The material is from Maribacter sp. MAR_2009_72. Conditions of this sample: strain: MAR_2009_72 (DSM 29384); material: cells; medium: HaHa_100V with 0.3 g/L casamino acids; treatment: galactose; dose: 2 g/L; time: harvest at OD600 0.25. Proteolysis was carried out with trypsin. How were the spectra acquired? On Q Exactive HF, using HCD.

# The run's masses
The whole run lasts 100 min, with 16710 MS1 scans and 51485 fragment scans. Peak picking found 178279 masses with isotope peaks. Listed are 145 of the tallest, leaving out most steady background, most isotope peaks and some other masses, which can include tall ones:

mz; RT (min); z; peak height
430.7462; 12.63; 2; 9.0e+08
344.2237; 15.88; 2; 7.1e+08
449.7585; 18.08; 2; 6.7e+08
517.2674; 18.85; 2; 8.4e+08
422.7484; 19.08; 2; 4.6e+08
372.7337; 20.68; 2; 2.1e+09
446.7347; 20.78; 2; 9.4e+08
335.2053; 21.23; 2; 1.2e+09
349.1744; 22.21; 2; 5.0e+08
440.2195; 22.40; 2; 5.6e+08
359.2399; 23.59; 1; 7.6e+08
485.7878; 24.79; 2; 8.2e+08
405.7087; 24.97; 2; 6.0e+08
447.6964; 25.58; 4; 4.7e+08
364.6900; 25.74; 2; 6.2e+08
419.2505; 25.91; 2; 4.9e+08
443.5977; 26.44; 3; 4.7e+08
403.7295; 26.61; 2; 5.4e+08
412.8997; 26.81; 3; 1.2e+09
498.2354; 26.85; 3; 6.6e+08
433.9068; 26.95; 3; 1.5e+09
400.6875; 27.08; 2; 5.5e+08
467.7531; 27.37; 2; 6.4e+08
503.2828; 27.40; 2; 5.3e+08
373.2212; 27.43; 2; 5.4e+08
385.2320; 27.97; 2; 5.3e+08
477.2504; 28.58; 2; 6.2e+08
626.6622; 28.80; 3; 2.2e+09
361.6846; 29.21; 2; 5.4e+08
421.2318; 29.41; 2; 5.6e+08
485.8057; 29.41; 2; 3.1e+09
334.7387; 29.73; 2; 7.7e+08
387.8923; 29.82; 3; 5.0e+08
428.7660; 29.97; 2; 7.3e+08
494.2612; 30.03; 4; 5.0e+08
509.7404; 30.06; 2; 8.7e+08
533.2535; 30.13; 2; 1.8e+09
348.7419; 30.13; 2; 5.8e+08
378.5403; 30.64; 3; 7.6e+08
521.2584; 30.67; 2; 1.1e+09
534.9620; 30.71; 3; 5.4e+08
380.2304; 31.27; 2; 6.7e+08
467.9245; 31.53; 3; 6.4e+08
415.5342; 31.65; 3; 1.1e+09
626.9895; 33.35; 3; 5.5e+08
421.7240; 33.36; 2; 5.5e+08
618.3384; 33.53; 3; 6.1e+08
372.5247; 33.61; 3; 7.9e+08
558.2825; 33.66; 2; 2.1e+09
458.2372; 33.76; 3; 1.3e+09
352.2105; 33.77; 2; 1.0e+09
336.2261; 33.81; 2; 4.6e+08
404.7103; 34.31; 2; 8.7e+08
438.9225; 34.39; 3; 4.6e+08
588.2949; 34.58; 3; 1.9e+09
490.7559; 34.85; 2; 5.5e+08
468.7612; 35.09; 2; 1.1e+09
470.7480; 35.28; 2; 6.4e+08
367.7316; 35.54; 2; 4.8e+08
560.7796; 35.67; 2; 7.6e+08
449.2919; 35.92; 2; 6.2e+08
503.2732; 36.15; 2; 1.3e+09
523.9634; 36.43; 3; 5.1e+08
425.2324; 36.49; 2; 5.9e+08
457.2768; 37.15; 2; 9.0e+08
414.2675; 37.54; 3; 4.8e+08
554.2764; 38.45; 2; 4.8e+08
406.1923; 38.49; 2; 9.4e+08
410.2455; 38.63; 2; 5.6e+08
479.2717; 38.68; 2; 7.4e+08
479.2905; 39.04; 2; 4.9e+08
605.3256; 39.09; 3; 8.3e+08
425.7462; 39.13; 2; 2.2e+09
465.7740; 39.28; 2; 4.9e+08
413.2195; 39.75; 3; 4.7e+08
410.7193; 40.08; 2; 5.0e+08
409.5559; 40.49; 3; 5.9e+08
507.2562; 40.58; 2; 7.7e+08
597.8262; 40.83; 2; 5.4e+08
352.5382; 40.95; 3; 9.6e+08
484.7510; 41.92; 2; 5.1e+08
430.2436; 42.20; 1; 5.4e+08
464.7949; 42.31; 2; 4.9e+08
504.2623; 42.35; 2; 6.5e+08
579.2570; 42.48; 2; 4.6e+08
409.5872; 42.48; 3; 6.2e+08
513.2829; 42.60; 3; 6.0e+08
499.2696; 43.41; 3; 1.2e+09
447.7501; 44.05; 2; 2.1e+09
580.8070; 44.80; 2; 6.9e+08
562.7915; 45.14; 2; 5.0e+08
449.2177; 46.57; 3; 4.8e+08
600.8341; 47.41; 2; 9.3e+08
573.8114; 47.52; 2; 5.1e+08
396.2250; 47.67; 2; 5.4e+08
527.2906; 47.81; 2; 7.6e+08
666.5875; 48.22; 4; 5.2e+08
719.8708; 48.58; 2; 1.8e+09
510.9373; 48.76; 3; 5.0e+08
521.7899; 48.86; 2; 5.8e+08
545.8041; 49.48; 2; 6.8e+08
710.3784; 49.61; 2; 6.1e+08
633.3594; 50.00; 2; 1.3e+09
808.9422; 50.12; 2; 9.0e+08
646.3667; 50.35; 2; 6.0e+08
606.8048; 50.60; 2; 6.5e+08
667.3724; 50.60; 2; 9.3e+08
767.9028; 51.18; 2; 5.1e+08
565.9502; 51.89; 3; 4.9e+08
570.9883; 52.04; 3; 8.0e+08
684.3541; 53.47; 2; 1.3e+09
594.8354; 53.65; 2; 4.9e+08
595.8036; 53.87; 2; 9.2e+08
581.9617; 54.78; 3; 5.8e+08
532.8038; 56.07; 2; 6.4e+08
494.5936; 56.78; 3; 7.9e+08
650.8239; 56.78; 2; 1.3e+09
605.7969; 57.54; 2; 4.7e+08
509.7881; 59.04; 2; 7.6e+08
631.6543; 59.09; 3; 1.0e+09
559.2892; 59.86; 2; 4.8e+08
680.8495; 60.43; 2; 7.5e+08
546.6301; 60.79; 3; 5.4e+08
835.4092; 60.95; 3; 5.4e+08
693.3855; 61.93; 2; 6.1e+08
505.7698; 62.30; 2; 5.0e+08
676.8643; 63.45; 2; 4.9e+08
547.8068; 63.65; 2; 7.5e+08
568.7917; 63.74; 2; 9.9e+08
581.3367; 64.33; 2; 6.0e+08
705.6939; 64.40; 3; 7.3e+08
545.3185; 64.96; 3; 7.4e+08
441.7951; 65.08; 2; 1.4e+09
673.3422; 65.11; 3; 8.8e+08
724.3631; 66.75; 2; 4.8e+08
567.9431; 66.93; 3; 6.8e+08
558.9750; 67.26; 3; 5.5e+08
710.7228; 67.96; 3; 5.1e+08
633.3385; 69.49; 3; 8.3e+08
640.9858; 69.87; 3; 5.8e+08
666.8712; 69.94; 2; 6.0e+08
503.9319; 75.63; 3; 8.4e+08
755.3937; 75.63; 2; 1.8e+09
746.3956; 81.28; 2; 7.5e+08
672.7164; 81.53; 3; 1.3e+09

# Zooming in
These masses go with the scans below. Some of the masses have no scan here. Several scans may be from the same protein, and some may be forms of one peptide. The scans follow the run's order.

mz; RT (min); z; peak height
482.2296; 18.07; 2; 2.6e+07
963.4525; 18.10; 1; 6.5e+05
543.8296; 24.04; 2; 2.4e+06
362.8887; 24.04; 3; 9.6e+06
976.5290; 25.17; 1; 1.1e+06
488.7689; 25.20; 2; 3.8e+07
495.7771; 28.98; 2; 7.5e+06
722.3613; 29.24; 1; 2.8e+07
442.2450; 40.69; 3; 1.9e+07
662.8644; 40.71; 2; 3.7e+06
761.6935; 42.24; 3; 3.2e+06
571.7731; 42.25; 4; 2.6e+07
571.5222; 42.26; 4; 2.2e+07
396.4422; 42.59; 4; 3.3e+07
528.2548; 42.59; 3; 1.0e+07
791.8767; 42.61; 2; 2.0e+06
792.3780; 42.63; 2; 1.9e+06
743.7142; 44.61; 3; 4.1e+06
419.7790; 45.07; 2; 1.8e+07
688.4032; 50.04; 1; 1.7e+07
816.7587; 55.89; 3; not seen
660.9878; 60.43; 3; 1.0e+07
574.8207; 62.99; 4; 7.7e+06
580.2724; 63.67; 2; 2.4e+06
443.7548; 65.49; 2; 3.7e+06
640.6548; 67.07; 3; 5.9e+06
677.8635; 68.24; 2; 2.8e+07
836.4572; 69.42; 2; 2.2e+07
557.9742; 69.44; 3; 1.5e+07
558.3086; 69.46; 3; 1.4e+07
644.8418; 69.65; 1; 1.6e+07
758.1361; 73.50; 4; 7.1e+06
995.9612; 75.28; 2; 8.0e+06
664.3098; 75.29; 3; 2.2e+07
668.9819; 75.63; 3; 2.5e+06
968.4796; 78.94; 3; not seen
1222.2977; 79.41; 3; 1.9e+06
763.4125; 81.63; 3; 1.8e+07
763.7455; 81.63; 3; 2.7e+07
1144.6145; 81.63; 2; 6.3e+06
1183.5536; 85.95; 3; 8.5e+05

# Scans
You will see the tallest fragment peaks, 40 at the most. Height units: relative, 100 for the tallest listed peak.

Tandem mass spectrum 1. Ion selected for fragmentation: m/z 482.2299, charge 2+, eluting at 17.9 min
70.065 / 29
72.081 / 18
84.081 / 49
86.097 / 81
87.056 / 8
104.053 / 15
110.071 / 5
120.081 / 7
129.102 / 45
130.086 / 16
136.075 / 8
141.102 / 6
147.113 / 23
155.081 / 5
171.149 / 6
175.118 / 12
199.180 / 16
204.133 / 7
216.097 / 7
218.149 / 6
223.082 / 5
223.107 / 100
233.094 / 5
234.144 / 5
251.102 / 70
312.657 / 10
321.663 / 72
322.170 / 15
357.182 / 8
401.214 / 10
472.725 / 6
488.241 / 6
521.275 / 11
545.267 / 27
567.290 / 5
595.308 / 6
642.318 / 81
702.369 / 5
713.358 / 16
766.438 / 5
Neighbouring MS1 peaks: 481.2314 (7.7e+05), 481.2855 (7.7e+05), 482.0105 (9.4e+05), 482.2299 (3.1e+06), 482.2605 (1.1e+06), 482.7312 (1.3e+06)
Fragment annotation: [(175.118, "y1 +R"), (401.214, "y3 +PE"), (488.241, "y4 +S"), (545.267, "y5 +G"), (642.318, "y6 +P"), (321.663, "y6(2+)"), (713.358, "y7 +A"), (357.182, "y7(2+)"), (251.102, "b2 +SY"), (312.657, "y6-18(2+)"), (233.094, "b2-18"), (223.107, "a2"), (155.081, "int PG"), (70.065, "immonium P"), (136.075, "immonium Y")]
Peptide candidates:
1) SYAPGSPER | 0.99

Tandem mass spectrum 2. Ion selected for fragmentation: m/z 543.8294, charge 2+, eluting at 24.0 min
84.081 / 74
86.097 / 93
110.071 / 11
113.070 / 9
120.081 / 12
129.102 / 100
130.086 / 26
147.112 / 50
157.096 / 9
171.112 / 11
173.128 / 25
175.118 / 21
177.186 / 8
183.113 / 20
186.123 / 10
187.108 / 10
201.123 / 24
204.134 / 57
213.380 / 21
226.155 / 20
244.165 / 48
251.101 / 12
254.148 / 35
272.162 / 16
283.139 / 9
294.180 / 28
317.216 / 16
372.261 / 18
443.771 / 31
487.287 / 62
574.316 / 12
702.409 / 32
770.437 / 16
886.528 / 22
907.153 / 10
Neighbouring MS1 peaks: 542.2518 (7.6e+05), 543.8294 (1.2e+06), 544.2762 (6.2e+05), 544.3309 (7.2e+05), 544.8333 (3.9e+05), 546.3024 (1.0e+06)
Fragment annotation: [(147.112, "y1 +K"), (204.134, "y2 +G"), (317.216, "y3 +I"), (574.316, "y5 +QE"), (702.409, "y6 +K"), (886.528, "y8 +AL"), (443.771, "y8(2+)"), (487.287, "y9(2+) +S"), (201.123, "b2 +LS"), (272.162, "b3 +A"), (770.437, "b7"), (129.102, "y1-18"), (130.086, "y1-17"), (186.123, "y2-18"), (187.108, "y2-17"), (183.113, "b2-18"), (254.148, "b3-18"), (173.128, "a2"), (244.165, "a3"), (171.112, "int IG"), (84.081, "immonium K-17"), (86.097, "immonium L/I")]
Peptide candidates:
1) LSALKQEIGK | 0.99
Source protein: MoxR-like ATPase (SAMN05192545_0853, A0ABY0U6D8, Maribacter dokdonensis)

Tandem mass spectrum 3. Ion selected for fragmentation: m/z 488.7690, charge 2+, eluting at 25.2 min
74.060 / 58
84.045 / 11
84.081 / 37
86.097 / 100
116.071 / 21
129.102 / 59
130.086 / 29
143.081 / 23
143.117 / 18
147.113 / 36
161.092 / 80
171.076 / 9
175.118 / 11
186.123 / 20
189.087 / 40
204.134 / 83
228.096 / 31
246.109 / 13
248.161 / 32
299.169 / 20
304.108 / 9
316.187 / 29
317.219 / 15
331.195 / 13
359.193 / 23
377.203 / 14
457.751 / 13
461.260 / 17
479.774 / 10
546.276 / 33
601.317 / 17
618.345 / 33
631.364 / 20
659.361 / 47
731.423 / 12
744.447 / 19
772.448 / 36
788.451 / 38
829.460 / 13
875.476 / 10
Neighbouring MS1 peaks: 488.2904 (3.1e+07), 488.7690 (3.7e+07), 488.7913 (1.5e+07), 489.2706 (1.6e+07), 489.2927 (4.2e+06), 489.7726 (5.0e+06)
Fragment annotation: [(147.113, "y1 +K"), (248.161, "y2 +T"), (377.203, "y3 +E"), (618.345, "y5 +QI"), (731.423, "y6 +I"), (788.451, "y7 +G"), (875.476, "y8 +S"), (189.087, "b2 +TS"), (246.109, "b3 +G"), (359.193, "b4 +I"), (129.102, "y1-18"), (130.086, "y1-17"), (601.317, "y5-17"), (171.076, "b2-18"), (228.096, "b3-18"), (74.060, "a1"), (161.092, "a2"), (331.195, "a4"), (299.169, "int GIQ"), (84.045, "immonium E-18"), (84.081, "immonium K-17"), (86.097, "immonium L/I")]
Peptide candidates:
1) TSGIQIETK | 0.99
Apparently also in the isolation window: FRQNLLGK/2 at m/z 488.29, with y2 204.134, y3 317.219, b4 546.276, b5 659.361, b6 772.448

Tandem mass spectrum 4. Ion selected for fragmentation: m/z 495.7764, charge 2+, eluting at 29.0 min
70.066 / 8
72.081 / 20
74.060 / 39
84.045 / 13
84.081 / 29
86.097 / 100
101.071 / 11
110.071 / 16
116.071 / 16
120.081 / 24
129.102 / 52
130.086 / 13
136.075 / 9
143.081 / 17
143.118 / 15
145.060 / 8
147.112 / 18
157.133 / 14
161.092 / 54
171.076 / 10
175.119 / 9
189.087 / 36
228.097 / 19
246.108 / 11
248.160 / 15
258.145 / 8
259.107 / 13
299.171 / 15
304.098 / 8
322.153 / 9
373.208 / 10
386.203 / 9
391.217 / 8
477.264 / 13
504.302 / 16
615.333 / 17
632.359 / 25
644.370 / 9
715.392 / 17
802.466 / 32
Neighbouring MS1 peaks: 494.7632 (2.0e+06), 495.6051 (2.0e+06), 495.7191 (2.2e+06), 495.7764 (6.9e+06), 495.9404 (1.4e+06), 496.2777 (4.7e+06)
Against scan 3, the neutral mass is about 14.01 Da heavier. Recurring here: scan 3's b2, b3, y1 and y2. Moved by the same mass: scan 3's y3 to 391.217, y5 to 632.359, y7 to 802.466.
Fragment annotation: [(147.112, "y1 +K"), (248.160, "y2 +T"), (391.217, "y3 +E[Methyl]"), (504.302, "y4 +I"), (632.359, "y5 +Q"), (802.466, "y7 +GI"), (189.087, "b2 +TS"), (246.108, "b3 +G"), (129.102, "y1-18"), (130.086, "y1-17"), (373.208, "y3-18"), (615.333, "y5-17"), (171.076, "b2-18"), (228.097, "b3-18"), (74.060, "a1"), (161.092, "a2"), (145.060, "int SG"), (258.145, "int SGI"), (299.171, "int GIQ"), (386.203, "int SGIQ"), (84.045, "immonium Q-17"), (84.081, "immonium K-17"), (86.097, "immonium L/I"), (101.071, "immonium Q")]
Peptide candidates:
1) TSGIQIE[Methyl]TK | 0.90

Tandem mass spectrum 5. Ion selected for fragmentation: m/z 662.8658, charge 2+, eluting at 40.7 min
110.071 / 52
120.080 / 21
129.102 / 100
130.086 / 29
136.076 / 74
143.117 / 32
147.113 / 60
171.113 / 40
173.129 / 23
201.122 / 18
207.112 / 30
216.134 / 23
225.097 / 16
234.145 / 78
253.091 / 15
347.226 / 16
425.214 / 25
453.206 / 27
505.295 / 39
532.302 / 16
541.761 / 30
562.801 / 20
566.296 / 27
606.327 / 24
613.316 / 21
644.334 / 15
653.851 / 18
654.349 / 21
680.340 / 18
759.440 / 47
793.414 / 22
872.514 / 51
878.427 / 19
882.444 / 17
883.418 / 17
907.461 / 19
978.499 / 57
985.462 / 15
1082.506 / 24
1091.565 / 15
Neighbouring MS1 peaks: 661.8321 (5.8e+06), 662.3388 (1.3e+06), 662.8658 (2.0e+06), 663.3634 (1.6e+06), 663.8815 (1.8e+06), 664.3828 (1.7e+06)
Fragment annotation: [(147.113, "y1 +K"), (234.145, "y2 +S"), (347.226, "y3 +L"), (532.302, "y5 +NA"), (759.440, "y7 +NL"), (872.514, "y8 +L"), (505.295, "y9(2+) +H"), (562.801, "y10(2+) +D"), (606.327, "y11(2+) +S"), (201.122, "b2 +LS"), (453.206, "b4 +DH"), (566.296, "b5 +L"), (680.340, "b6 +N"), (793.414, "b7 +L"), (907.461, "b8 +N"), (978.499, "b9 +A"), (1091.565, "b10 +L"), (129.102, "y1-18"), (130.086, "y1-17"), (216.134, "y2-18"), (173.129, "a2"), (425.214, "a4"), (653.851, "p-18(2+)"), (654.349, "p-17(2+)"), (225.097, "int DH-28"), (253.091, "int DH"), (110.071, "immonium H")]
Peptide candidates:
1) LSDHLNLNALSK | 0.99
Source protein: HD/PDEase domain-containing protein (SAMN05192545_1551, A0ABY0UEQ9, Maribacter dokdonensis)

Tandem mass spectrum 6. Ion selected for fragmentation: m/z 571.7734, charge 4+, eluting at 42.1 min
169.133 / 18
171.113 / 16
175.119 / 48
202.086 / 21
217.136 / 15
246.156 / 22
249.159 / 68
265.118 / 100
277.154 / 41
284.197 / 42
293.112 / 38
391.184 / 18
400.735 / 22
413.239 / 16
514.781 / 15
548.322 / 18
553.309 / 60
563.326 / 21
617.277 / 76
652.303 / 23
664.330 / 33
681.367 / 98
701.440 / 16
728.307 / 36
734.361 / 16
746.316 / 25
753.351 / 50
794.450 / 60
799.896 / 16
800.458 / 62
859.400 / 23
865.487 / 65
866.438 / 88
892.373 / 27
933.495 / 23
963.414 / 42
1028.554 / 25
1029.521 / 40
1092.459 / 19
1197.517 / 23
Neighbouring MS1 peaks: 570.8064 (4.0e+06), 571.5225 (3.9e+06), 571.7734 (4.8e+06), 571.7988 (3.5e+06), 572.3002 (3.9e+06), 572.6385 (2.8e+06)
Fragment annotation: [(175.119, "y1 +R"), (553.309, "y4 +SYK"), (277.154, "y4(2+)"), (681.367, "y5 +Q"), (794.450, "y6 +I"), (865.487, "y7 +A"), (1028.554, "y8 +Y"), (514.781, "y8(2+)"), (664.330, "y16(3+)"), (293.112, "b2 +YE"), (265.118, "a2")]
Peptide candidates:
1) YEFSREEQDAYAIQSYKR at M+1 | 0.90

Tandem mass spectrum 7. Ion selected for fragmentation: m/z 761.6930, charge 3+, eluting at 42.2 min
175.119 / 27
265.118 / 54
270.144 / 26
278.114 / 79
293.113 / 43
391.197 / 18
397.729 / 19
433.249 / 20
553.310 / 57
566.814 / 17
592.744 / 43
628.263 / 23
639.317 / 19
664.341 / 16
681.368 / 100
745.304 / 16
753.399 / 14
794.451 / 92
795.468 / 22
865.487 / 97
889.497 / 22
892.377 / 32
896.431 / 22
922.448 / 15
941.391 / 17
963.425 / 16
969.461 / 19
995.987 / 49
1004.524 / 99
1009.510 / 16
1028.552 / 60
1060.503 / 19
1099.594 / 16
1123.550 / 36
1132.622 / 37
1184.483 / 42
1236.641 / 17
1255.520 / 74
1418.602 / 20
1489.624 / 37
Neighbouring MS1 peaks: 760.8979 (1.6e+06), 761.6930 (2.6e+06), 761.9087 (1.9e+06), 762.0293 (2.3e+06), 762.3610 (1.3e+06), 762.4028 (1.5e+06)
Fragment annotation: [(175.119, "y1 +R"), (553.310, "y4 +SYK"), (681.368, "y5 +Q"), (794.451, "y6 +I"), (397.729, "y6(2+)"), (865.487, "y7 +A"), (433.249, "y7(2+)"), (1028.552, "y8 +Y"), (1099.594, "y9 +A"), (922.448, "y15(2+)"), (995.987, "y16(2+) +F"), (1060.503, "y17(2+) +E"), (293.113, "b2 +YE"), (941.391, "b7"), (1184.483, "b9 +QD"), (592.744, "b9(2+)"), (1255.520, "b10 +A"), (628.263, "b10(2+)"), (1418.602, "b11 +Y"), (1489.624, "b12 +A"), (664.341, "y5-17"), (265.118, "a2")]
Peptide candidates:
1) YEFSREEQDAYAIQSYKR | 0.99

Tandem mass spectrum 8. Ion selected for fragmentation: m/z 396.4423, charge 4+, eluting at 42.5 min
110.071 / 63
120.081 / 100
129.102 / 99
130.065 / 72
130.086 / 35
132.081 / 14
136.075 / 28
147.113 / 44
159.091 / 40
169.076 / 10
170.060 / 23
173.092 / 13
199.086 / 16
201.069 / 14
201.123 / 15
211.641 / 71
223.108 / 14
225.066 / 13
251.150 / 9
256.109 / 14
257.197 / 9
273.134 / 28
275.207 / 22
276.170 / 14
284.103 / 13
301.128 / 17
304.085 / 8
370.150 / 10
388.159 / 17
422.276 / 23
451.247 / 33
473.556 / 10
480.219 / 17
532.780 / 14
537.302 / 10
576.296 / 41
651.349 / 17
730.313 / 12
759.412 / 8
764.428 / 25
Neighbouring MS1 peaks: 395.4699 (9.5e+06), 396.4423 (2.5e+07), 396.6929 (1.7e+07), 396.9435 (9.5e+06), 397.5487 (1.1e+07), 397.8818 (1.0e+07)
Fragment annotation: [(147.113, "y1 +K"), (275.207, "y2 +K"), (422.276, "y3 +F"), (211.641, "y3(2+)"), (537.302, "y4 +D"), (651.349, "y5 +N"), (764.428, "y6 +L"), (451.247, "y7(2+) +H"), (532.780, "y8(2+) +Y"), (576.296, "y9(2+) +S"), (129.102, "y1-18"), (130.086, "y1-17"), (257.197, "y2-18"), (251.150, "int HL"), (273.134, "int NW-28"), (276.170, "int FK"), (301.128, "int NW"), (370.150, "int NWS-18"), (388.159, "int NWS"), (480.219, "int HLND"), (110.071, "immonium H"), (120.081, "immonium F"), (136.075, "immonium Y"), (159.091, "immonium W")]
Peptide candidates:
1) MNWSYHLNDFKK | 0.99

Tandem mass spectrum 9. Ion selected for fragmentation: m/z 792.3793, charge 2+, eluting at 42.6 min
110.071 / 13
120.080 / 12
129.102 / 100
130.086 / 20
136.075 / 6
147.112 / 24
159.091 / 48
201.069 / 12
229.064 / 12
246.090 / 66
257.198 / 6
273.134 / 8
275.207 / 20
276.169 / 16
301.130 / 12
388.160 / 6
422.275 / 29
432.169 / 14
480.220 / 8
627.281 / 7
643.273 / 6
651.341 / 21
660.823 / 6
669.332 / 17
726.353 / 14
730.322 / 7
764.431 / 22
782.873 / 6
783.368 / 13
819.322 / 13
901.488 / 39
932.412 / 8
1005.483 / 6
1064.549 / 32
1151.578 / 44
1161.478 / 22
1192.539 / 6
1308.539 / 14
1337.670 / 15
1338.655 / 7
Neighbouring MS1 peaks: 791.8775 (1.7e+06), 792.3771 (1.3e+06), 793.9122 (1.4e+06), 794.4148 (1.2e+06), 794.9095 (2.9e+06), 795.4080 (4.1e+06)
Fragment annotation: [(147.112, "y1 +K"), (275.207, "y2 +K"), (422.275, "y3 +F"), (651.341, "y5 +ND"), (764.431, "y6 +L"), (901.488, "y7 +H"), (1064.549, "y8 +Y"), (1151.578, "y9 +S"), (1337.670, "y10 +W"), (669.332, "y10(2+)"), (726.353, "y11(2+) +N"), (246.090, "b2 +MN"), (432.169, "b3 +W"), (819.322, "b6 +SYH"), (932.412, "b7 +L"), (1161.478, "b9 +ND"), (1308.539, "b10 +F"), (129.102, "y1-18"), (130.086, "y1-17"), (257.198, "y2-18"), (660.823, "y10-17(2+)"), (229.064, "b2-17"), (782.873, "p-18(2+)"), (783.368, "p-17(2+)"), (273.134, "int NW-28"), (276.169, "int FK"), (301.130, "int NW"), (388.160, "int NWS"), (480.220, "int HLND"), (110.071, "immonium H"), (120.080, "immonium F"), (136.075, "immonium Y"), (159.091, "immonium W")]
Peptide candidates:
1) MNWSYHLNDFKK at M+1 | 0.99

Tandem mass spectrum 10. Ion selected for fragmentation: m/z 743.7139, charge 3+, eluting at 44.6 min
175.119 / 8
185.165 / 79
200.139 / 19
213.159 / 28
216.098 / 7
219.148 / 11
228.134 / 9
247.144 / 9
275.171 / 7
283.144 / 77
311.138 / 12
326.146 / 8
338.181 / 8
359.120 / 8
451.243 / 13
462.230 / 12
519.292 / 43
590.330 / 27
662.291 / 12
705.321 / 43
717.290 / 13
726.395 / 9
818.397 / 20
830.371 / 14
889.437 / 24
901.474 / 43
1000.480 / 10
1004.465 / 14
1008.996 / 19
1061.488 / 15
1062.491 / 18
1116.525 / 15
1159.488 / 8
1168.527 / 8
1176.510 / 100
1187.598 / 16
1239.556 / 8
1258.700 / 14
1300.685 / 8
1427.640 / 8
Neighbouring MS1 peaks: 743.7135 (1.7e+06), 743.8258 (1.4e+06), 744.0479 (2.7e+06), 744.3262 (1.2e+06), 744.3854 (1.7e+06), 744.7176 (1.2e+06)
Fragment annotation: [(275.171, "y2 +QK"), (519.292, "y4 +PF"), (590.330, "y5 +A"), (901.474, "y8 +PVD"), (451.243, "y8(2+)"), (1187.598, "y11 +ANT"), (1300.685, "y12 +I"), (1008.996, "y18(2+)"), (213.159, "b2 +VI"), (1000.480, "y18-17(2+)"), (185.165, "a2")]
Peptide candidates:
1) VISNYTNHIANTPVDAPFQK | 0.90

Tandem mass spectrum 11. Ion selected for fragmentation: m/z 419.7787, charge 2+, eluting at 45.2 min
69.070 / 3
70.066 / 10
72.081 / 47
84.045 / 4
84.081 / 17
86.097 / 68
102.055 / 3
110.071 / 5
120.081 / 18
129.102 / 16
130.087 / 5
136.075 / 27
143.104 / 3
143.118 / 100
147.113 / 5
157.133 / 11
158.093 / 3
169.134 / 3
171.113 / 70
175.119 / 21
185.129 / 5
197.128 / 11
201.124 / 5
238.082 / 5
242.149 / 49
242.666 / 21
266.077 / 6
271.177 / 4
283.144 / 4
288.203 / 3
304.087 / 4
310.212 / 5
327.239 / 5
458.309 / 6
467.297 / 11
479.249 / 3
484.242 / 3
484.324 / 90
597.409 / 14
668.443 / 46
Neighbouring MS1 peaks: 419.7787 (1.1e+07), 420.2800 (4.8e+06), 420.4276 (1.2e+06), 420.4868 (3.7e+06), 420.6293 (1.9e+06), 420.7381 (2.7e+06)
Fragment annotation: [(175.119, "y1 +R"), (288.203, "y2 +L"), (484.324, "y4 +PV"), (242.666, "y4(2+)"), (597.409, "y5 +L"), (668.443, "y6 +A"), (171.113, "b2 +AV"), (242.149, "b3 +A"), (158.093, "y1-17"), (271.177, "y2-17"), (467.297, "y4-17"), (143.118, "a2"), (157.133, "int AL-28"), (169.134, "int PV-28"), (185.129, "int AL"), (197.128, "int PV"), (310.212, "int LPV"), (70.066, "immonium P"), (72.081, "immonium V"), (86.097, "immonium L/I")]
Peptide candidates:
1) AVALPVLR | 0.99
Source protein: MoxR-like ATPase (SAMN05192545_0853, A0ABY0U6D8, Maribacter dokdonensis)

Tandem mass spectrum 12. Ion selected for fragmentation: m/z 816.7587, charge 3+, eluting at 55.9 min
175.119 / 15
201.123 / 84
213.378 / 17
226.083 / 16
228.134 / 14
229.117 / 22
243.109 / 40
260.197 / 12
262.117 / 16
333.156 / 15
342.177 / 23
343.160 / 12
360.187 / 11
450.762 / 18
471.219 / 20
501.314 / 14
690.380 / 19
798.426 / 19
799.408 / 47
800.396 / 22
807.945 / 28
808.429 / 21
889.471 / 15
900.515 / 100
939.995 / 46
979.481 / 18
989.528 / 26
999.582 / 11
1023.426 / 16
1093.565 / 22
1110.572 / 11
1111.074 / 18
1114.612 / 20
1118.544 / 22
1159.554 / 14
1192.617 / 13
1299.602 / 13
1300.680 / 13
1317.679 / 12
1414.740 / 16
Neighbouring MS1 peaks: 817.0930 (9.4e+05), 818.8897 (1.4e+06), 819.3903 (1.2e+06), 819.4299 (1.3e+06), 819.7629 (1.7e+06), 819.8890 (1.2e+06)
Fragment annotation: [(260.197, "y2 +IK"), (690.380, "y6"), (900.515, "y8 +PL"), (450.762, "y8(2+)"), (999.582, "y9 +V"), (1114.612, "y10 +D"), (1414.740, "y13 +DGK"), (807.945, "y15(2+) +SI"), (889.471, "y16(2+) +Y"), (939.995, "y17(2+) +T"), (989.528, "y18(2+) +V"), (1110.572, "y20(2+) +NQ"), (229.117, "b2 +DI"), (343.160, "b3 +N"), (471.219, "b4 +Q"), (201.123, "a2"), (228.134, "int IN"), (243.109, "int NQ"), (342.177, "int NQV"), (1111.074, "y20(2+) 13C")]
Peptide candidates:
1) DINQVTYSIDGKDVPLTNNTIK | 0.99

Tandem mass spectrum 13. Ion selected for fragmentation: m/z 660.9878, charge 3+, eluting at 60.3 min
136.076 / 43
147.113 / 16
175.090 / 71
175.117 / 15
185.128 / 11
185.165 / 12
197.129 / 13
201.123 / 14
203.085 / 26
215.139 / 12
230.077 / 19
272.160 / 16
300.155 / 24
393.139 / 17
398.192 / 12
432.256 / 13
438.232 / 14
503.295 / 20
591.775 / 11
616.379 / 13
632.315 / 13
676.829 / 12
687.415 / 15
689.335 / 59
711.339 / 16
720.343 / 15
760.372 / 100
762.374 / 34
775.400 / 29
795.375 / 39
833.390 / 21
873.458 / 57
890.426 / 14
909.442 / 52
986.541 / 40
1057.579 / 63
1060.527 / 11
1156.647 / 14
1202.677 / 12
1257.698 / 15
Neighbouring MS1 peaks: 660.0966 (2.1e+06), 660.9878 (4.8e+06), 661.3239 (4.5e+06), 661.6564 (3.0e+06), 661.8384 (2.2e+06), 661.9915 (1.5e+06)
Fragment annotation: [(147.113, "y1 +K"), (438.232, "y4 +SFG"), (632.315, "y6 +GH"), (689.335, "y7 +G"), (760.372, "y8 +A"), (873.458, "y9 +I"), (986.541, "y10 +L"), (1057.579, "y11 +A"), (1156.647, "y12 +V"), (1257.698, "y13 +T"), (775.400, "y15(2+) +YE"), (203.085, "b2 +AM"), (175.090, "a2"), (185.128, "int AL"), (201.123, "int TV"), (230.077, "int ND"), (272.160, "int TVA"), (393.139, "int NDY"), (136.076, "immonium Y")]
Peptide candidates:
1) AMNDYETVALIAGGHSFGK | 0.99

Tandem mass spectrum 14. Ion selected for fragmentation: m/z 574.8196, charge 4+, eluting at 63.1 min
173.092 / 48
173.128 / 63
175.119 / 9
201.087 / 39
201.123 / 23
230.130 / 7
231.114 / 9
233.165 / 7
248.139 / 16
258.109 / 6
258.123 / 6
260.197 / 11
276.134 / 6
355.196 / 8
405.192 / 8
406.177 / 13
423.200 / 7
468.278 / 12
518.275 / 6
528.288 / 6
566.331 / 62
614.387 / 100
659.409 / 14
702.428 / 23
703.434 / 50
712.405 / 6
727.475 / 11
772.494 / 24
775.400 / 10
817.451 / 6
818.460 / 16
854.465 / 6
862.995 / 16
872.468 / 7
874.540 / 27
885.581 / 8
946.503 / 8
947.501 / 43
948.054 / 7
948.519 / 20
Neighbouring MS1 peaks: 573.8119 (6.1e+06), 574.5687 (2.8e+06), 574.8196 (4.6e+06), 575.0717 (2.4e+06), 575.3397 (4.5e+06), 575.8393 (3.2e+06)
Fragment annotation: [(260.197, "y2 +LK"), (659.409, "y6"), (772.494, "y7 +L"), (885.581, "y8 +L"), (862.995, "y16(2+)"), (948.054, "y18(2+) +GI"), (201.087, "b2 +AE"), (173.092, "a2"), (258.109, "int AEG")]
Peptide candidates:
1) AEAEGITSDKVATHLLSAIQLK at M+1 | 0.90
Source protein: MoxR-like ATPase (SAMN05192545_0853, A0ABY0U6D8, Maribacter dokdonensis)

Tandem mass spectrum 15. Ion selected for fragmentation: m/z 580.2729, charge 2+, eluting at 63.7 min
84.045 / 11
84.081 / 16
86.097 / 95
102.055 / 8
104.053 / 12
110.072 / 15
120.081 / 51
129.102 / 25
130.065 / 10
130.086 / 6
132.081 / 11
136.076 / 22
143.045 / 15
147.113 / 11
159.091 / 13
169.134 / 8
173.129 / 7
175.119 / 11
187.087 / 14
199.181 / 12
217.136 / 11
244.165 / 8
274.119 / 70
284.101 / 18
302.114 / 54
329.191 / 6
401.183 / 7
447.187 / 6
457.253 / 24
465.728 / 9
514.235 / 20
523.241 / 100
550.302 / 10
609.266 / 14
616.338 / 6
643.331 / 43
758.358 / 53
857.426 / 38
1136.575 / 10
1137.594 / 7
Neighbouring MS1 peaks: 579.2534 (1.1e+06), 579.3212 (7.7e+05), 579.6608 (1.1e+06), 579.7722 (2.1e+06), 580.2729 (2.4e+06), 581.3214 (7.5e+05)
Fragment annotation: [(175.119, "y1 +R"), (329.191, "y3 +GP"), (457.253, "y5 +GA"), (643.331, "y6 +W"), (758.358, "y7 +D"), (857.426, "y8 +V"), (302.114, "b2 +DW"), (401.183, "b3 +V"), (284.101, "b2-18"), (274.119, "a2"), (159.091, "immonium W")]
Peptide candidates:
1) DWVDWGAGPR at M+1 | 0.99
Source protein: MoxR-like ATPase (SAMN05192545_0853, A0ABY0U6D8, Maribacter dokdonensis)

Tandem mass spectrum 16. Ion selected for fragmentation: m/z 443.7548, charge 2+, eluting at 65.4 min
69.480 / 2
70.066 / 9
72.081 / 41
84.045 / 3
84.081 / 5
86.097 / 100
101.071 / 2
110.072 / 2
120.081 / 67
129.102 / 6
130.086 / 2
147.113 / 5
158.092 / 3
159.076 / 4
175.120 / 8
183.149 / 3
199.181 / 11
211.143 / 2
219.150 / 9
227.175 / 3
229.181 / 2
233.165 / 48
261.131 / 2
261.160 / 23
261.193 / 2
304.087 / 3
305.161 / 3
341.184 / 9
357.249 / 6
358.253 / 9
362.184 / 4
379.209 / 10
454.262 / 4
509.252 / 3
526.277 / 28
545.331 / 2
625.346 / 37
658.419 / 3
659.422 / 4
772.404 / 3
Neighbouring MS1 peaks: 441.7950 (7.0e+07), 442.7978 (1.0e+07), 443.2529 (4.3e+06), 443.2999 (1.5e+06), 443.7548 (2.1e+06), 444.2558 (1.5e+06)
Fragment annotation: [(175.120, "y1 +R"), (379.209, "y3 +GF"), (526.277, "y4 +F"), (625.346, "y5 +V"), (261.160, "b2 +LF"), (158.092, "y1-17"), (305.161, "y2-17"), (362.184, "y3-17"), (509.252, "y4-17"), (233.165, "a2"), (72.081, "immonium V"), (86.097, "immonium L/I"), (120.081, "immonium F")]
Peptide candidates:
1) LFVFGFR at M+1 | 0.99

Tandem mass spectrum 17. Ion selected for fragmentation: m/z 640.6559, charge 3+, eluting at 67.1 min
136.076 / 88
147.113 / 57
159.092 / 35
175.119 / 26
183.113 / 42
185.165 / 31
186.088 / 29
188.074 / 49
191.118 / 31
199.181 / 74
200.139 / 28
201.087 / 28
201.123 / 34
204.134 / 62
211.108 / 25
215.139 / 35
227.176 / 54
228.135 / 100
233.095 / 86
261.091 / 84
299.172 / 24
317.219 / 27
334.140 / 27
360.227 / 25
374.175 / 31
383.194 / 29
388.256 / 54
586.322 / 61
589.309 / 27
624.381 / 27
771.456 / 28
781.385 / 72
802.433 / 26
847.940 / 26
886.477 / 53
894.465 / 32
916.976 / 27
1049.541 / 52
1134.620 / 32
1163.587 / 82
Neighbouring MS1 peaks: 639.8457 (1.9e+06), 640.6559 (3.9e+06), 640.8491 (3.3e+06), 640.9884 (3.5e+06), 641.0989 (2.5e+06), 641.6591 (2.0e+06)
Fragment annotation: [(175.119, "y1 +R"), (589.309, "y4 +VEW"), (233.095, "b2 +TM"), (159.092, "immonium W")]
Peptide candidates:
1) TMLTNTVVDENLVEWR | 0.60

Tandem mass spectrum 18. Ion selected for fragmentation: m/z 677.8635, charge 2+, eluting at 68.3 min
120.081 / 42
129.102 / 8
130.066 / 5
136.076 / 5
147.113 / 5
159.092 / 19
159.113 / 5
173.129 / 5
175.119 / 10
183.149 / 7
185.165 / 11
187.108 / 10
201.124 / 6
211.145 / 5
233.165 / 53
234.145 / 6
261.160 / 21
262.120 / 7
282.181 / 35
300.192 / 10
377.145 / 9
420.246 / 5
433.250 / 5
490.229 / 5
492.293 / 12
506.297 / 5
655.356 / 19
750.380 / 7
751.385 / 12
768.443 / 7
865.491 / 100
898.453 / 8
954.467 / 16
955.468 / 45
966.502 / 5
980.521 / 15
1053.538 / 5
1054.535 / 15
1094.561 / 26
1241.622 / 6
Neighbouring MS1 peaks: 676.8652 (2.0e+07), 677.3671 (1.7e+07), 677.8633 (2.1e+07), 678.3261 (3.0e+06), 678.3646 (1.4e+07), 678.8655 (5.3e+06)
Fragment annotation: [(175.119, "y1 +R"), (492.293, "y4 +GFI"), (655.356, "y5 +Y"), (768.443, "y6 +I"), (865.491, "y7 +P"), (433.250, "y7(2+)"), (980.521, "y8 +D"), (1094.561, "y9 +N"), (1241.622, "y10 +F"), (261.160, "b2 +IF"), (490.229, "b4 +ND"), (233.165, "a2"), (183.149, "int PI-28"), (211.145, "int PI"), (262.120, "int FN"), (377.145, "int FND"), (120.081, "immonium F"), (136.076, "immonium Y")]
Peptide candidates:
1) IFNDPIYGFIR | 0.99
Source protein: HD/PDEase domain-containing protein (SAMN05192545_1551, A0ABY0UEQ9, Maribacter dokdonensis)
Apparently also in the isolation window: VSLVGFGSWSVSK/2 at m/z 676.87, with y1 147.113, b2 187.108, y2 234.145, b3 300.192, y4 420.246, y7 750.380, y9 954.467, y10 1053.538

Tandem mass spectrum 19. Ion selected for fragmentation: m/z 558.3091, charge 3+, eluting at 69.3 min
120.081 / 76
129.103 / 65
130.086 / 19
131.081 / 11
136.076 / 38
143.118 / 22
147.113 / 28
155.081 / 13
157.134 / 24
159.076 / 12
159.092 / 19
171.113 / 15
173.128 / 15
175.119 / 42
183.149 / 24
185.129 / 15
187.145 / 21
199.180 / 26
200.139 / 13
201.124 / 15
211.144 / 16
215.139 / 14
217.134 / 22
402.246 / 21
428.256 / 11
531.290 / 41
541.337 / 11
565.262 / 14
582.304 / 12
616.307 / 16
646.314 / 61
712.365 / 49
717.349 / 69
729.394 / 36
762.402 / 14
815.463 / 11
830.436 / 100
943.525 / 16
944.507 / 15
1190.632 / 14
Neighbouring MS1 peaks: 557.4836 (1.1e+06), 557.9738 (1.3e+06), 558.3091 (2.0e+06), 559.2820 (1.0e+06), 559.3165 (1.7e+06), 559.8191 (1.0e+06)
Fragment annotation: [(175.119, "y1 +R"), (402.246, "y3 +IN"), (531.290, "y4 +E"), (646.314, "y5 +D"), (717.349, "y6 +A"), (830.436, "y7 +L"), (943.525, "y8 +I"), (155.081, "b2 +GP"), (616.307, "b6"), (729.394, "b7 +I"), (712.365, "b7-17"), (157.134, "int LA-28"), (183.149, "int PI-28"), (185.129, "int LA"), (211.144, "int PI"), (120.081, "immonium F")]
Peptide candidates:
1) GPIFSNIILADEINR at M+1 | 0.99
Source protein: MoxR-like ATPase (SAMN05192545_0853, A0ABY0U6D8, Maribacter dokdonensis)

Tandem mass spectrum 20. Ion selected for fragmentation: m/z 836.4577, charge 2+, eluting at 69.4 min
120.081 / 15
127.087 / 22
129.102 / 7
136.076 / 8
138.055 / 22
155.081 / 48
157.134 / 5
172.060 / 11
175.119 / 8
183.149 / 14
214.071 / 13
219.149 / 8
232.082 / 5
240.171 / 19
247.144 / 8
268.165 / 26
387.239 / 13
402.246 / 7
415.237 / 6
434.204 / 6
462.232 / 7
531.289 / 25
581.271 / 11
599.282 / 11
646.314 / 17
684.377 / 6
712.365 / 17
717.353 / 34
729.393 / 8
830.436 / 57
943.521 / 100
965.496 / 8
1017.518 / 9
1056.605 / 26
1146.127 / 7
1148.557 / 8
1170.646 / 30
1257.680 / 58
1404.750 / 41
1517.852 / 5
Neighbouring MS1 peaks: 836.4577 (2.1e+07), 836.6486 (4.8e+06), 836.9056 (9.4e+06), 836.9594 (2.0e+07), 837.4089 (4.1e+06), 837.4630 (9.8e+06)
Fragment annotation: [(175.119, "y1 +R"), (402.246, "y3 +IN"), (531.289, "y4 +E"), (646.314, "y5 +D"), (717.353, "y6 +A"), (830.436, "y7 +L"), (943.521, "y8 +I"), (1056.605, "y9 +I"), (1170.646, "y10 +N"), (1257.680, "y11 +S"), (1404.750, "y12 +F"), (155.081, "b2 +GP"), (268.165, "b3 +I"), (415.237, "b4 +F"), (729.393, "b7 +SNI"), (599.282, "b6-17"), (712.365, "b7-17"), (127.087, "a2"), (240.171, "a3"), (387.239, "a4"), (462.232, "int IFSN"), (120.081, "immonium F")]
Peptide candidates:
1) GPIFSNIILADEINR | 0.99
Source protein: MoxR-like ATPase (SAMN05192545_0853, A0ABY0U6D8, Maribacter dokdonensis)

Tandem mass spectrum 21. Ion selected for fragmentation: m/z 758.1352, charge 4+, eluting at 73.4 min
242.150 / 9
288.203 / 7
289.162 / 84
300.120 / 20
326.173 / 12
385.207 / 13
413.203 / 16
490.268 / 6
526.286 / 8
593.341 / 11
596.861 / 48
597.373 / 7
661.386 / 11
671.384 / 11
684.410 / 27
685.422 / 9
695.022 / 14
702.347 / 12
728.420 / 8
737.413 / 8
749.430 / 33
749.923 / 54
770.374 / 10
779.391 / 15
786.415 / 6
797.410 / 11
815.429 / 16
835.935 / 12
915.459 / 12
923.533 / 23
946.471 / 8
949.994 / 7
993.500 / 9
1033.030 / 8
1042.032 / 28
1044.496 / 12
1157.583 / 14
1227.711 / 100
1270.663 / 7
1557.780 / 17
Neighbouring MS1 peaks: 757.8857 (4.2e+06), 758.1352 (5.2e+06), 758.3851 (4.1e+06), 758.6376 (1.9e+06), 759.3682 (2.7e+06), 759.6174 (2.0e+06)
Fragment annotation: [(671.384, "y6"), (786.415, "y7 +D"), (915.459, "y8 +E"), (1044.496, "y9 +E"), (1157.583, "y10 +L"), (1270.663, "y11 +I"), (1557.780, "y14 +GTE"), (779.391, "y14(2+)"), (835.935, "y15(2+) +I"), (949.994, "y17(2+) +DI"), (993.500, "y18(2+) +S"), (1042.032, "y19(2+) +P"), (695.022, "y19(3+)"), (242.150, "b2 +IQ"), (490.268, "b4 +FT"), (702.347, "b6 +PD"), (815.429, "b7 +L"), (946.471, "b8 +M"), (1033.030, "y19-18(2+)"), (300.120, "int PSD"), (326.173, "int PDL"), (413.203, "int PSDI"), (526.286, "int PSDII")]
Peptide candidates:
1) IQFTPDLMPSDIIGTEILEEDHTTGKK at M+1 | 0.99
Source protein: MoxR-like ATPase (SAMN05192545_0853, A0ABY0U6D8, Maribacter dokdonensis)

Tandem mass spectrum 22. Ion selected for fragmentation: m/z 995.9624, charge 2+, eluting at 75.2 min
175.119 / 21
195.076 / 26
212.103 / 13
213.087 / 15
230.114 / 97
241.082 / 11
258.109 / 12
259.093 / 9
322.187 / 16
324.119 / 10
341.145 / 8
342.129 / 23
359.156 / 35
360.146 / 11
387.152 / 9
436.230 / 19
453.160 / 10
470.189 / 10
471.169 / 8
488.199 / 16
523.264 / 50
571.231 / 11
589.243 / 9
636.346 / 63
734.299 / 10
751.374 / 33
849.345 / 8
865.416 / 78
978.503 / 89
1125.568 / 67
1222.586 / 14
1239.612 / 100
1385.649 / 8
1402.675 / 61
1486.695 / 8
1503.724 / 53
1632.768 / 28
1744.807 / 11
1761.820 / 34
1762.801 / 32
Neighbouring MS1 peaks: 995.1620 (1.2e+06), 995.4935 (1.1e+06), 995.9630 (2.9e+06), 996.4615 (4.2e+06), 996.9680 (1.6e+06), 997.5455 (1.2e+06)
Fragment annotation: [(175.119, "y1 +R"), (322.187, "y2 +F"), (436.230, "y3 +N"), (523.264, "y4 +S"), (636.346, "y5 +L"), (751.374, "y6 +D"), (865.416, "y7 +N"), (978.503, "y8 +L"), (1125.568, "y9 +F"), (1239.612, "y10 +N"), (1402.675, "y11 +Y"), (1503.724, "y12 +T"), (1632.768, "y13 +E"), (1761.820, "y14 +E"), (230.114, "b2 +TQ"), (359.156, "b3 +E"), (488.199, "b4 +E"), (589.243, "b5 +T"), (1222.586, "y10-17"), (1385.649, "y11-17"), (1486.695, "y12-17"), (212.103, "b2-18"), (213.087, "b2-17"), (341.145, "b3-18"), (342.129, "b3-17"), (470.189, "b4-18"), (471.169, "b4-17"), (571.231, "b5-18"), (734.299, "b6-18"), (241.082, "int EE-18"), (258.109, "int QE"), (259.093, "int EE"), (387.152, "int QEE")]
Peptide candidates:
1) TQEETYNFLNDLSNFR | 0.99

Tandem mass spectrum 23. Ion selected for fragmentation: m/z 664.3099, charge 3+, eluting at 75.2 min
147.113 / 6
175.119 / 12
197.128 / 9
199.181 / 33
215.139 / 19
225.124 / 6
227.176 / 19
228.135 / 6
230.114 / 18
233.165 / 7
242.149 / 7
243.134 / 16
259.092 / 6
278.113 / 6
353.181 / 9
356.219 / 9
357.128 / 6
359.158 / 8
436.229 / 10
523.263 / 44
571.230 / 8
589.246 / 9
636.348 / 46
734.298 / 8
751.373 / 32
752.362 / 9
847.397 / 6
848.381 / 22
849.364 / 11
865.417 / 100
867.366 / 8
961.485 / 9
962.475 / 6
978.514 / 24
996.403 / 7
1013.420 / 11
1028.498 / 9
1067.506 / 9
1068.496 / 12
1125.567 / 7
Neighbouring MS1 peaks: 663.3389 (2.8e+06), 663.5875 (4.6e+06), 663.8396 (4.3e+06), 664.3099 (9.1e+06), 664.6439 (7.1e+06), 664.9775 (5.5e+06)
Same neutral mass as scan 22, at another charge and at about the same time. The peaks in common include that scan's b5, y1, y3, y4, y5, y6, y7 and y9.
Fragment annotation: [(175.119, "y1 +R"), (436.229, "y3 +NF"), (523.263, "y4 +S"), (636.348, "y5 +L"), (751.373, "y6 +D"), (865.417, "y7 +N"), (1125.567, "y9 +FL"), (752.362, "y12(2+) +TYN"), (230.114, "b2 +TQ"), (359.158, "b3 +E"), (589.246, "b5 +ET"), (1013.420, "b8 +YNF"), (571.230, "b5-18"), (734.298, "b6-18"), (996.403, "b8-17"), (228.135, "int LN"), (259.092, "int EE"), (278.113, "int YN")]
Peptide candidates:
1) TQEETYNFLNDLSNFR | 0.99

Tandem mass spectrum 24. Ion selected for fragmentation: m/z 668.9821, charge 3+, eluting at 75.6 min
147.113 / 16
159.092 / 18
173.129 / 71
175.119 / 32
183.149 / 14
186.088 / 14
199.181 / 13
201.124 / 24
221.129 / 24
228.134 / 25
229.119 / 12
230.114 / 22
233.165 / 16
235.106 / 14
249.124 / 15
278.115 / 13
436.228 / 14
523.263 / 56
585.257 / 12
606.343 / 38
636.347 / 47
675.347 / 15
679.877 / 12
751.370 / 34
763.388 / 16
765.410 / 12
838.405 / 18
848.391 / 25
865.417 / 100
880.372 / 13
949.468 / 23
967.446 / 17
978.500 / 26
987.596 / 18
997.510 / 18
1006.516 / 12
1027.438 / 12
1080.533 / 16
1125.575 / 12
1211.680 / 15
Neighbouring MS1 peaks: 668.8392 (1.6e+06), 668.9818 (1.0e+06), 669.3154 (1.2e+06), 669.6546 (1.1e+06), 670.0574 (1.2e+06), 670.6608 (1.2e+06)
Fragment annotation: [(175.119, "y1 +R"), (436.228, "y3 +NF"), (523.263, "y4 +S"), (636.347, "y5 +L"), (751.370, "y6 +D"), (865.417, "y7 +N"), (978.500, "y8 +L"), (1125.575, "y9 +F"), (230.114, "b2 +TQ"), (880.372, "b7"), (1027.438, "b8 +F"), (848.391, "y7-17"), (585.257, "b5-18"), (173.129, "int LS-28"), (201.124, "int LS"), (228.134, "int LN"), (229.119, "int DL"), (278.115, "int YN")]
Peptide candidates:
1) TQEE[Methyl]TYNFLNDLSNFR | 0.45
2) TQE[Methyl]ETYNFLNDLSNFR | 0.45
The doubt is over which residue is modified.

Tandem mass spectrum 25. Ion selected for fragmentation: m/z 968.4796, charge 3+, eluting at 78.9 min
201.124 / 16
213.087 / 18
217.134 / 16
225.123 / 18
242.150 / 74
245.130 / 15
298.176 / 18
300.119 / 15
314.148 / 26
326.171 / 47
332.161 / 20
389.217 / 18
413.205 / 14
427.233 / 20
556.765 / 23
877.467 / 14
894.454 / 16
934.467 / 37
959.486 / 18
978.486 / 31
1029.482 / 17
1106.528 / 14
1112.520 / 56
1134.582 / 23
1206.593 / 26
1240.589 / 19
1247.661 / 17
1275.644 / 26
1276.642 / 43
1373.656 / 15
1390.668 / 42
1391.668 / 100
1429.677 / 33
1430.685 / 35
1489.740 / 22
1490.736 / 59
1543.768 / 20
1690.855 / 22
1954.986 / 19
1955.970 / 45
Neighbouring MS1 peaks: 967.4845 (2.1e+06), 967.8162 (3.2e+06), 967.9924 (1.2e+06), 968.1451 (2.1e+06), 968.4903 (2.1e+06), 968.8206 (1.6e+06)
Fragment annotation: [(1029.482, "y9"), (1429.677, "y13"), (242.150, "b2 +IQ"), (389.217, "b3 +F"), (225.123, "b2-17"), (1430.685, "y13 13C")]
Peptide candidates:
1) IQFTPDLMPSDIIGTEILEEDHTTGK at M+3 | 0.60
Source protein: MoxR-like ATPase (SAMN05192545_0853, A0ABY0U6D8, Maribacter dokdonensis), if the peptide is right

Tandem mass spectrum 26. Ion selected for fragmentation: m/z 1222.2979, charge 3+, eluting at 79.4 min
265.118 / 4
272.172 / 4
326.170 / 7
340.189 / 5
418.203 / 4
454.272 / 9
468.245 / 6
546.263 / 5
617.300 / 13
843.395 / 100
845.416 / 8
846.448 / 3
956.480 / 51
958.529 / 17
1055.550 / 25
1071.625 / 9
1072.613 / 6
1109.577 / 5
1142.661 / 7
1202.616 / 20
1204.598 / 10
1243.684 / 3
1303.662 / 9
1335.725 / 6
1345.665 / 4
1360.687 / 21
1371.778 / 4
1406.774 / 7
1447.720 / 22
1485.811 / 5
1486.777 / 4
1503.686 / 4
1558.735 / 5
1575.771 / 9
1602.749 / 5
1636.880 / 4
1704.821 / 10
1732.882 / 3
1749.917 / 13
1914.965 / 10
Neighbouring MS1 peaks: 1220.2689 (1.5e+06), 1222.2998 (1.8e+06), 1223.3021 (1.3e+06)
Fragment annotation: [(418.203, "y3 +QDR"), (546.263, "y4 +Q"), (617.300, "y5 +A"), (843.395, "y7 +PE"), (956.480, "y8 +L"), (1055.550, "y9 +V"), (1202.616, "y10 +F"), (1303.662, "y11 +T"), (1360.687, "y12 +G"), (1447.720, "y13 +S"), (1575.771, "y14 +Q"), (1704.821, "y15 +E"), (1914.965, "y17 +PI"), (265.118, "b2 +TY"), (1109.577, "b9"), (1335.725, "b11 +IL"), (1406.774, "b12 +A"), (1749.917, "b15 +TQN"), (1558.735, "y14-17"), (1732.882, "b15-17"), (326.170, "int PLD"), (340.189, "int PIE"), (468.245, "int PIEQ")]
Peptide candidates:
1) TYPLDKPFFILATQNPIEQSGTFVLPEAQQDR at M+1 | 0.98
Source protein: MoxR-like ATPase (SAMN05192545_0853, A0ABY0U6D8, Maribacter dokdonensis)

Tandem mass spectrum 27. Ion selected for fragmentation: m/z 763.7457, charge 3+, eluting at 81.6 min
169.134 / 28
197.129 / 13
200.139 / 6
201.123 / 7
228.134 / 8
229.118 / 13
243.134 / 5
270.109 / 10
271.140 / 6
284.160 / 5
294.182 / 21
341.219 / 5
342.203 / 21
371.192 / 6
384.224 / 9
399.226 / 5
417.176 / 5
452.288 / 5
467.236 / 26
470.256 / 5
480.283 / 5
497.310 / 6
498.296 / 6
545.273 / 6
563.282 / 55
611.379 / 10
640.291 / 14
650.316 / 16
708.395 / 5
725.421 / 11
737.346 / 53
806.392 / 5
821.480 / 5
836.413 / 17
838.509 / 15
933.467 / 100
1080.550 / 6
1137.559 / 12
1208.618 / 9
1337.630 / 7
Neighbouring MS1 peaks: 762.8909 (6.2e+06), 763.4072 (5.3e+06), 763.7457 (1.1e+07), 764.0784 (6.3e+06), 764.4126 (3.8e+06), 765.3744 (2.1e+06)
Fragment annotation: [(294.182, "y2 +FK"), (563.282, "y5 +PGD"), (650.316, "y6 +S"), (737.346, "y7 +S"), (836.413, "y8 +V"), (933.467, "y9 +P"), (467.236, "y9(2+)"), (1080.550, "y10 +F"), (1137.559, "y11 +G"), (1337.630, "y13 +EA"), (229.118, "b2 +LD"), (342.203, "b3 +L"), (611.379, "b6 +LGV"), (725.421, "b7 +N"), (838.509, "b8 +I"), (545.273, "y5-18"), (708.395, "b7-17"), (821.480, "b8-17"), (201.123, "a2"), (169.134, "int PV-28"), (197.129, "int PV"), (200.139, "int NI-28"), (228.134, "int NI"), (243.134, "int IE"), (270.109, "int PGD"), (271.140, "int GVN"), (284.160, "int PVS"), (341.219, "int NII"), (371.192, "int IEAG"), (384.224, "int LGVN"), (399.226, "int DLLG"), (417.176, "int PGDF")]
Peptide candidates:
1) LDLLGVNIIEAGFPVSSPGDFK at M+1 | 0.99

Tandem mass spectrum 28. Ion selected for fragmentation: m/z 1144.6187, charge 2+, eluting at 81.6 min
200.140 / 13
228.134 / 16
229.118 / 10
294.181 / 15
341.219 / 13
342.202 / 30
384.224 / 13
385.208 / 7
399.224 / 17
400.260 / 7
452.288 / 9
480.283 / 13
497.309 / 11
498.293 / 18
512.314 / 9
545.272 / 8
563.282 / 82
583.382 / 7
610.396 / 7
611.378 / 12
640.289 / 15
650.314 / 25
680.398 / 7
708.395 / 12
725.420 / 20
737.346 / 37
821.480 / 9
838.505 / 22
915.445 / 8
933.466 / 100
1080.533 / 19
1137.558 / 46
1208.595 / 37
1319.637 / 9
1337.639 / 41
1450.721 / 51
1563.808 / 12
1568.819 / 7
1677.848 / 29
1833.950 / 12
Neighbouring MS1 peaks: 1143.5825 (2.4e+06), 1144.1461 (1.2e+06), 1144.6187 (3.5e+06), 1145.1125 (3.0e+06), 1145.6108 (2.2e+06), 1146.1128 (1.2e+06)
Fragment annotation: [(294.181, "y2 +FK"), (563.282, "y5 +PGD"), (650.314, "y6 +S"), (737.346, "y7 +S"), (933.466, "y9 +PV"), (1080.533, "y10 +F"), (1137.558, "y11 +G"), (1208.595, "y12 +A"), (1337.639, "y13 +E"), (1450.721, "y14 +I"), (1563.808, "y15 +I"), (1677.848, "y16 +N"), (1833.950, "y18 +GV"), (229.118, "b2 +LD"), (342.202, "b3 +L"), (611.378, "b6 +LGV"), (725.420, "b7 +N"), (838.505, "b8 +I"), (545.272, "y5-18"), (1319.637, "y13-18"), (708.395, "b7-17"), (821.480, "b8-17"), (583.382, "a6"), (200.140, "int NI-28"), (228.134, "int NI"), (341.219, "int NII"), (384.224, "int LGVN"), (399.224, "int DLLG")]
Peptide candidates:
1) LDLLGVNIIEAGFPVSSPGDFK | 0.90

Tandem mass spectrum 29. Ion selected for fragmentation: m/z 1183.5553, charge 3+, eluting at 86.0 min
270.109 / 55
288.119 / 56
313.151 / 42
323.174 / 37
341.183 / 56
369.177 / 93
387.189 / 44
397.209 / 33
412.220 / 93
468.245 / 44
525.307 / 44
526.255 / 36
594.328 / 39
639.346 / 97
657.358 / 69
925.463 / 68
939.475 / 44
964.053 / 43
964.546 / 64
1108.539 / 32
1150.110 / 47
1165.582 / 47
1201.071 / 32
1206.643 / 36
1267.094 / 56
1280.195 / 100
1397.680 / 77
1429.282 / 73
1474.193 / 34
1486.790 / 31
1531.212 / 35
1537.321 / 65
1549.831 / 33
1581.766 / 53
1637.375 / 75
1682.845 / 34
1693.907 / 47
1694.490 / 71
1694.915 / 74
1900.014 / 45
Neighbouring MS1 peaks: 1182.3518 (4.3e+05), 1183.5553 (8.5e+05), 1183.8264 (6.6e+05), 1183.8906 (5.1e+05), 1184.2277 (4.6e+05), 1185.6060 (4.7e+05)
Fragment annotation: [(397.209, "y3 +YSK"), (939.475, "y8"), (1397.680, "y12"), (1682.845, "y15 +ATI"), (1201.071, "y22(2+)"), (1531.212, "y28(2+)"), (288.119, "b3 +EGT"), (387.189, "b4 +V"), (270.109, "b3-18"), (369.177, "b4-18"), (468.245, "b5-18")]
Peptide candidates:
1) EGTVVDADDLMADMTQTAATISEELGKLEDYSK at M+2 | 0.80
2) EGTVVDADDLMADMTQ[Deamidated]TAATISEELGKLEDYSK at M+1 | 0.10
A deamidated peptide is hard to tell from a heavier isotope of the unmodified one.

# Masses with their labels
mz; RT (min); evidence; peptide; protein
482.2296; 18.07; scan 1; SYAPGSPER; -
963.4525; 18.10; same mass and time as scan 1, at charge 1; SYAPGSPER; -
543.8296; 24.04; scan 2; LSALKQEIGK; MoxR-like ATPase (A0ABY0U6D8)
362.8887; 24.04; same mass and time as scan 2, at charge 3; LSALKQEIGK; MoxR-like ATPase (A0ABY0U6D8)
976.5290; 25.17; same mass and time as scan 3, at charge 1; TSGIQIETK; -
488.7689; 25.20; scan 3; TSGIQIETK; -
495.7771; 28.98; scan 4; TSGIQIE[Methyl]TK; -
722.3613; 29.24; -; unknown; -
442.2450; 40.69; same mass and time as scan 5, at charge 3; LSDHLNLNALSK; HD/PDEase domain-containing protein (A0ABY0UEQ9)
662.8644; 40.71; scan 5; LSDHLNLNALSK; HD/PDEase domain-containing protein (A0ABY0UEQ9)
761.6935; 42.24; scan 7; YEFSREEQDAYAIQSYKR; -
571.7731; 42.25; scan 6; YEFSREEQDAYAIQSYKR at M+1; -
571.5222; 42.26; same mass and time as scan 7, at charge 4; YEFSREEQDAYAIQSYKR; -
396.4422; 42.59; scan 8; MNWSYHLNDFKK; -
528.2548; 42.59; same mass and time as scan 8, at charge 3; MNWSYHLNDFKK; -
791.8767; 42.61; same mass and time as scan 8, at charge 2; MNWSYHLNDFKK; -
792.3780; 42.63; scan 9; MNWSYHLNDFKK at M+1; -
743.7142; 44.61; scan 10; VISNYTNHIANTPVDAPFQK; -
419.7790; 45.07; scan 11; AVALPVLR; MoxR-like ATPase (A0ABY0U6D8)
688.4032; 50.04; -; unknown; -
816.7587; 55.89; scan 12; DINQVTYSIDGKDVPLTNNTIK; -
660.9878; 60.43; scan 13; AMNDYETVALIAGGHSFGK; -
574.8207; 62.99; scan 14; AEAEGITSDKVATHLLSAIQLK at M+1; MoxR-like ATPase (A0ABY0U6D8)
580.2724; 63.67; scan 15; DWVDWGAGPR at M+1; MoxR-like ATPase (A0ABY0U6D8)
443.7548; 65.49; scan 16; LFVFGFR at M+1; -
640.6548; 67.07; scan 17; TMLTNTVVDENLVEWR (uncertain); -
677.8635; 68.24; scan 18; IFNDPIYGFIR; HD/PDEase domain-containing protein (A0ABY0UEQ9)
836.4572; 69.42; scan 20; GPIFSNIILADEINR; MoxR-like ATPase (A0ABY0U6D8)
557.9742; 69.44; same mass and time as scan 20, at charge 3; GPIFSNIILADEINR; MoxR-like ATPase (A0ABY0U6D8)
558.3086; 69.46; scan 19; GPIFSNIILADEINR at M+1; MoxR-like ATPase (A0ABY0U6D8)
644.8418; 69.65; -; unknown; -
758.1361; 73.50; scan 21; IQFTPDLMPSDIIGTEILEEDHTTGKK at M+1; MoxR-like ATPase (A0ABY0U6D8)
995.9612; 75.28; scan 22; TQEETYNFLNDLSNFR; -
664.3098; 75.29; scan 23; TQEETYNFLNDLSNFR; -
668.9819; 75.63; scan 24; TQEE[Methyl]TYNFLNDLSNFR (site uncertain); -
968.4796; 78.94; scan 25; IQFTPDLMPSDIIGTEILEEDHTTGK at M+3 (uncertain); MoxR-like ATPase (A0ABY0U6D8), if the peptide is right
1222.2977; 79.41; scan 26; TYPLDKPFFILATQNPIEQSGTFVLPEAQQDR at M+1; MoxR-like ATPase (A0ABY0U6D8)
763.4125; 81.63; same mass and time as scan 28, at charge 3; LDLLGVNIIEAGFPVSSPGDFK; -
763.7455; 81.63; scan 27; LDLLGVNIIEAGFPVSSPGDFK at M+1; -
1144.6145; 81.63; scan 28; LDLLGVNIIEAGFPVSSPGDFK; -
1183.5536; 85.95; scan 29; EGTVVDADDLMADMTQTAATISEELGKLEDYSK at M+2 (uncertain); -

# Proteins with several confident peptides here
- Scans 2, 11, 14, 15, 19, 20, 21 and 26: 7 peptides of MoxR-like ATPase (SAMN05192545_0853, A0ABY0U6D8, Maribacter dokdonensis). These scans cover residues 19-28, 78-104, 111-125, 149-180, 258-267, 295-302 and 311-332 of its 334 residues. Scan 25 may belong here too.
- Scans 5 and 18: 2 peptides of HD/PDEase domain-containing protein (SAMN05192545_1551, A0ABY0UEQ9, Maribacter dokdonensis). These scans cover residues 9-19 and 384-395 of its 409 residues.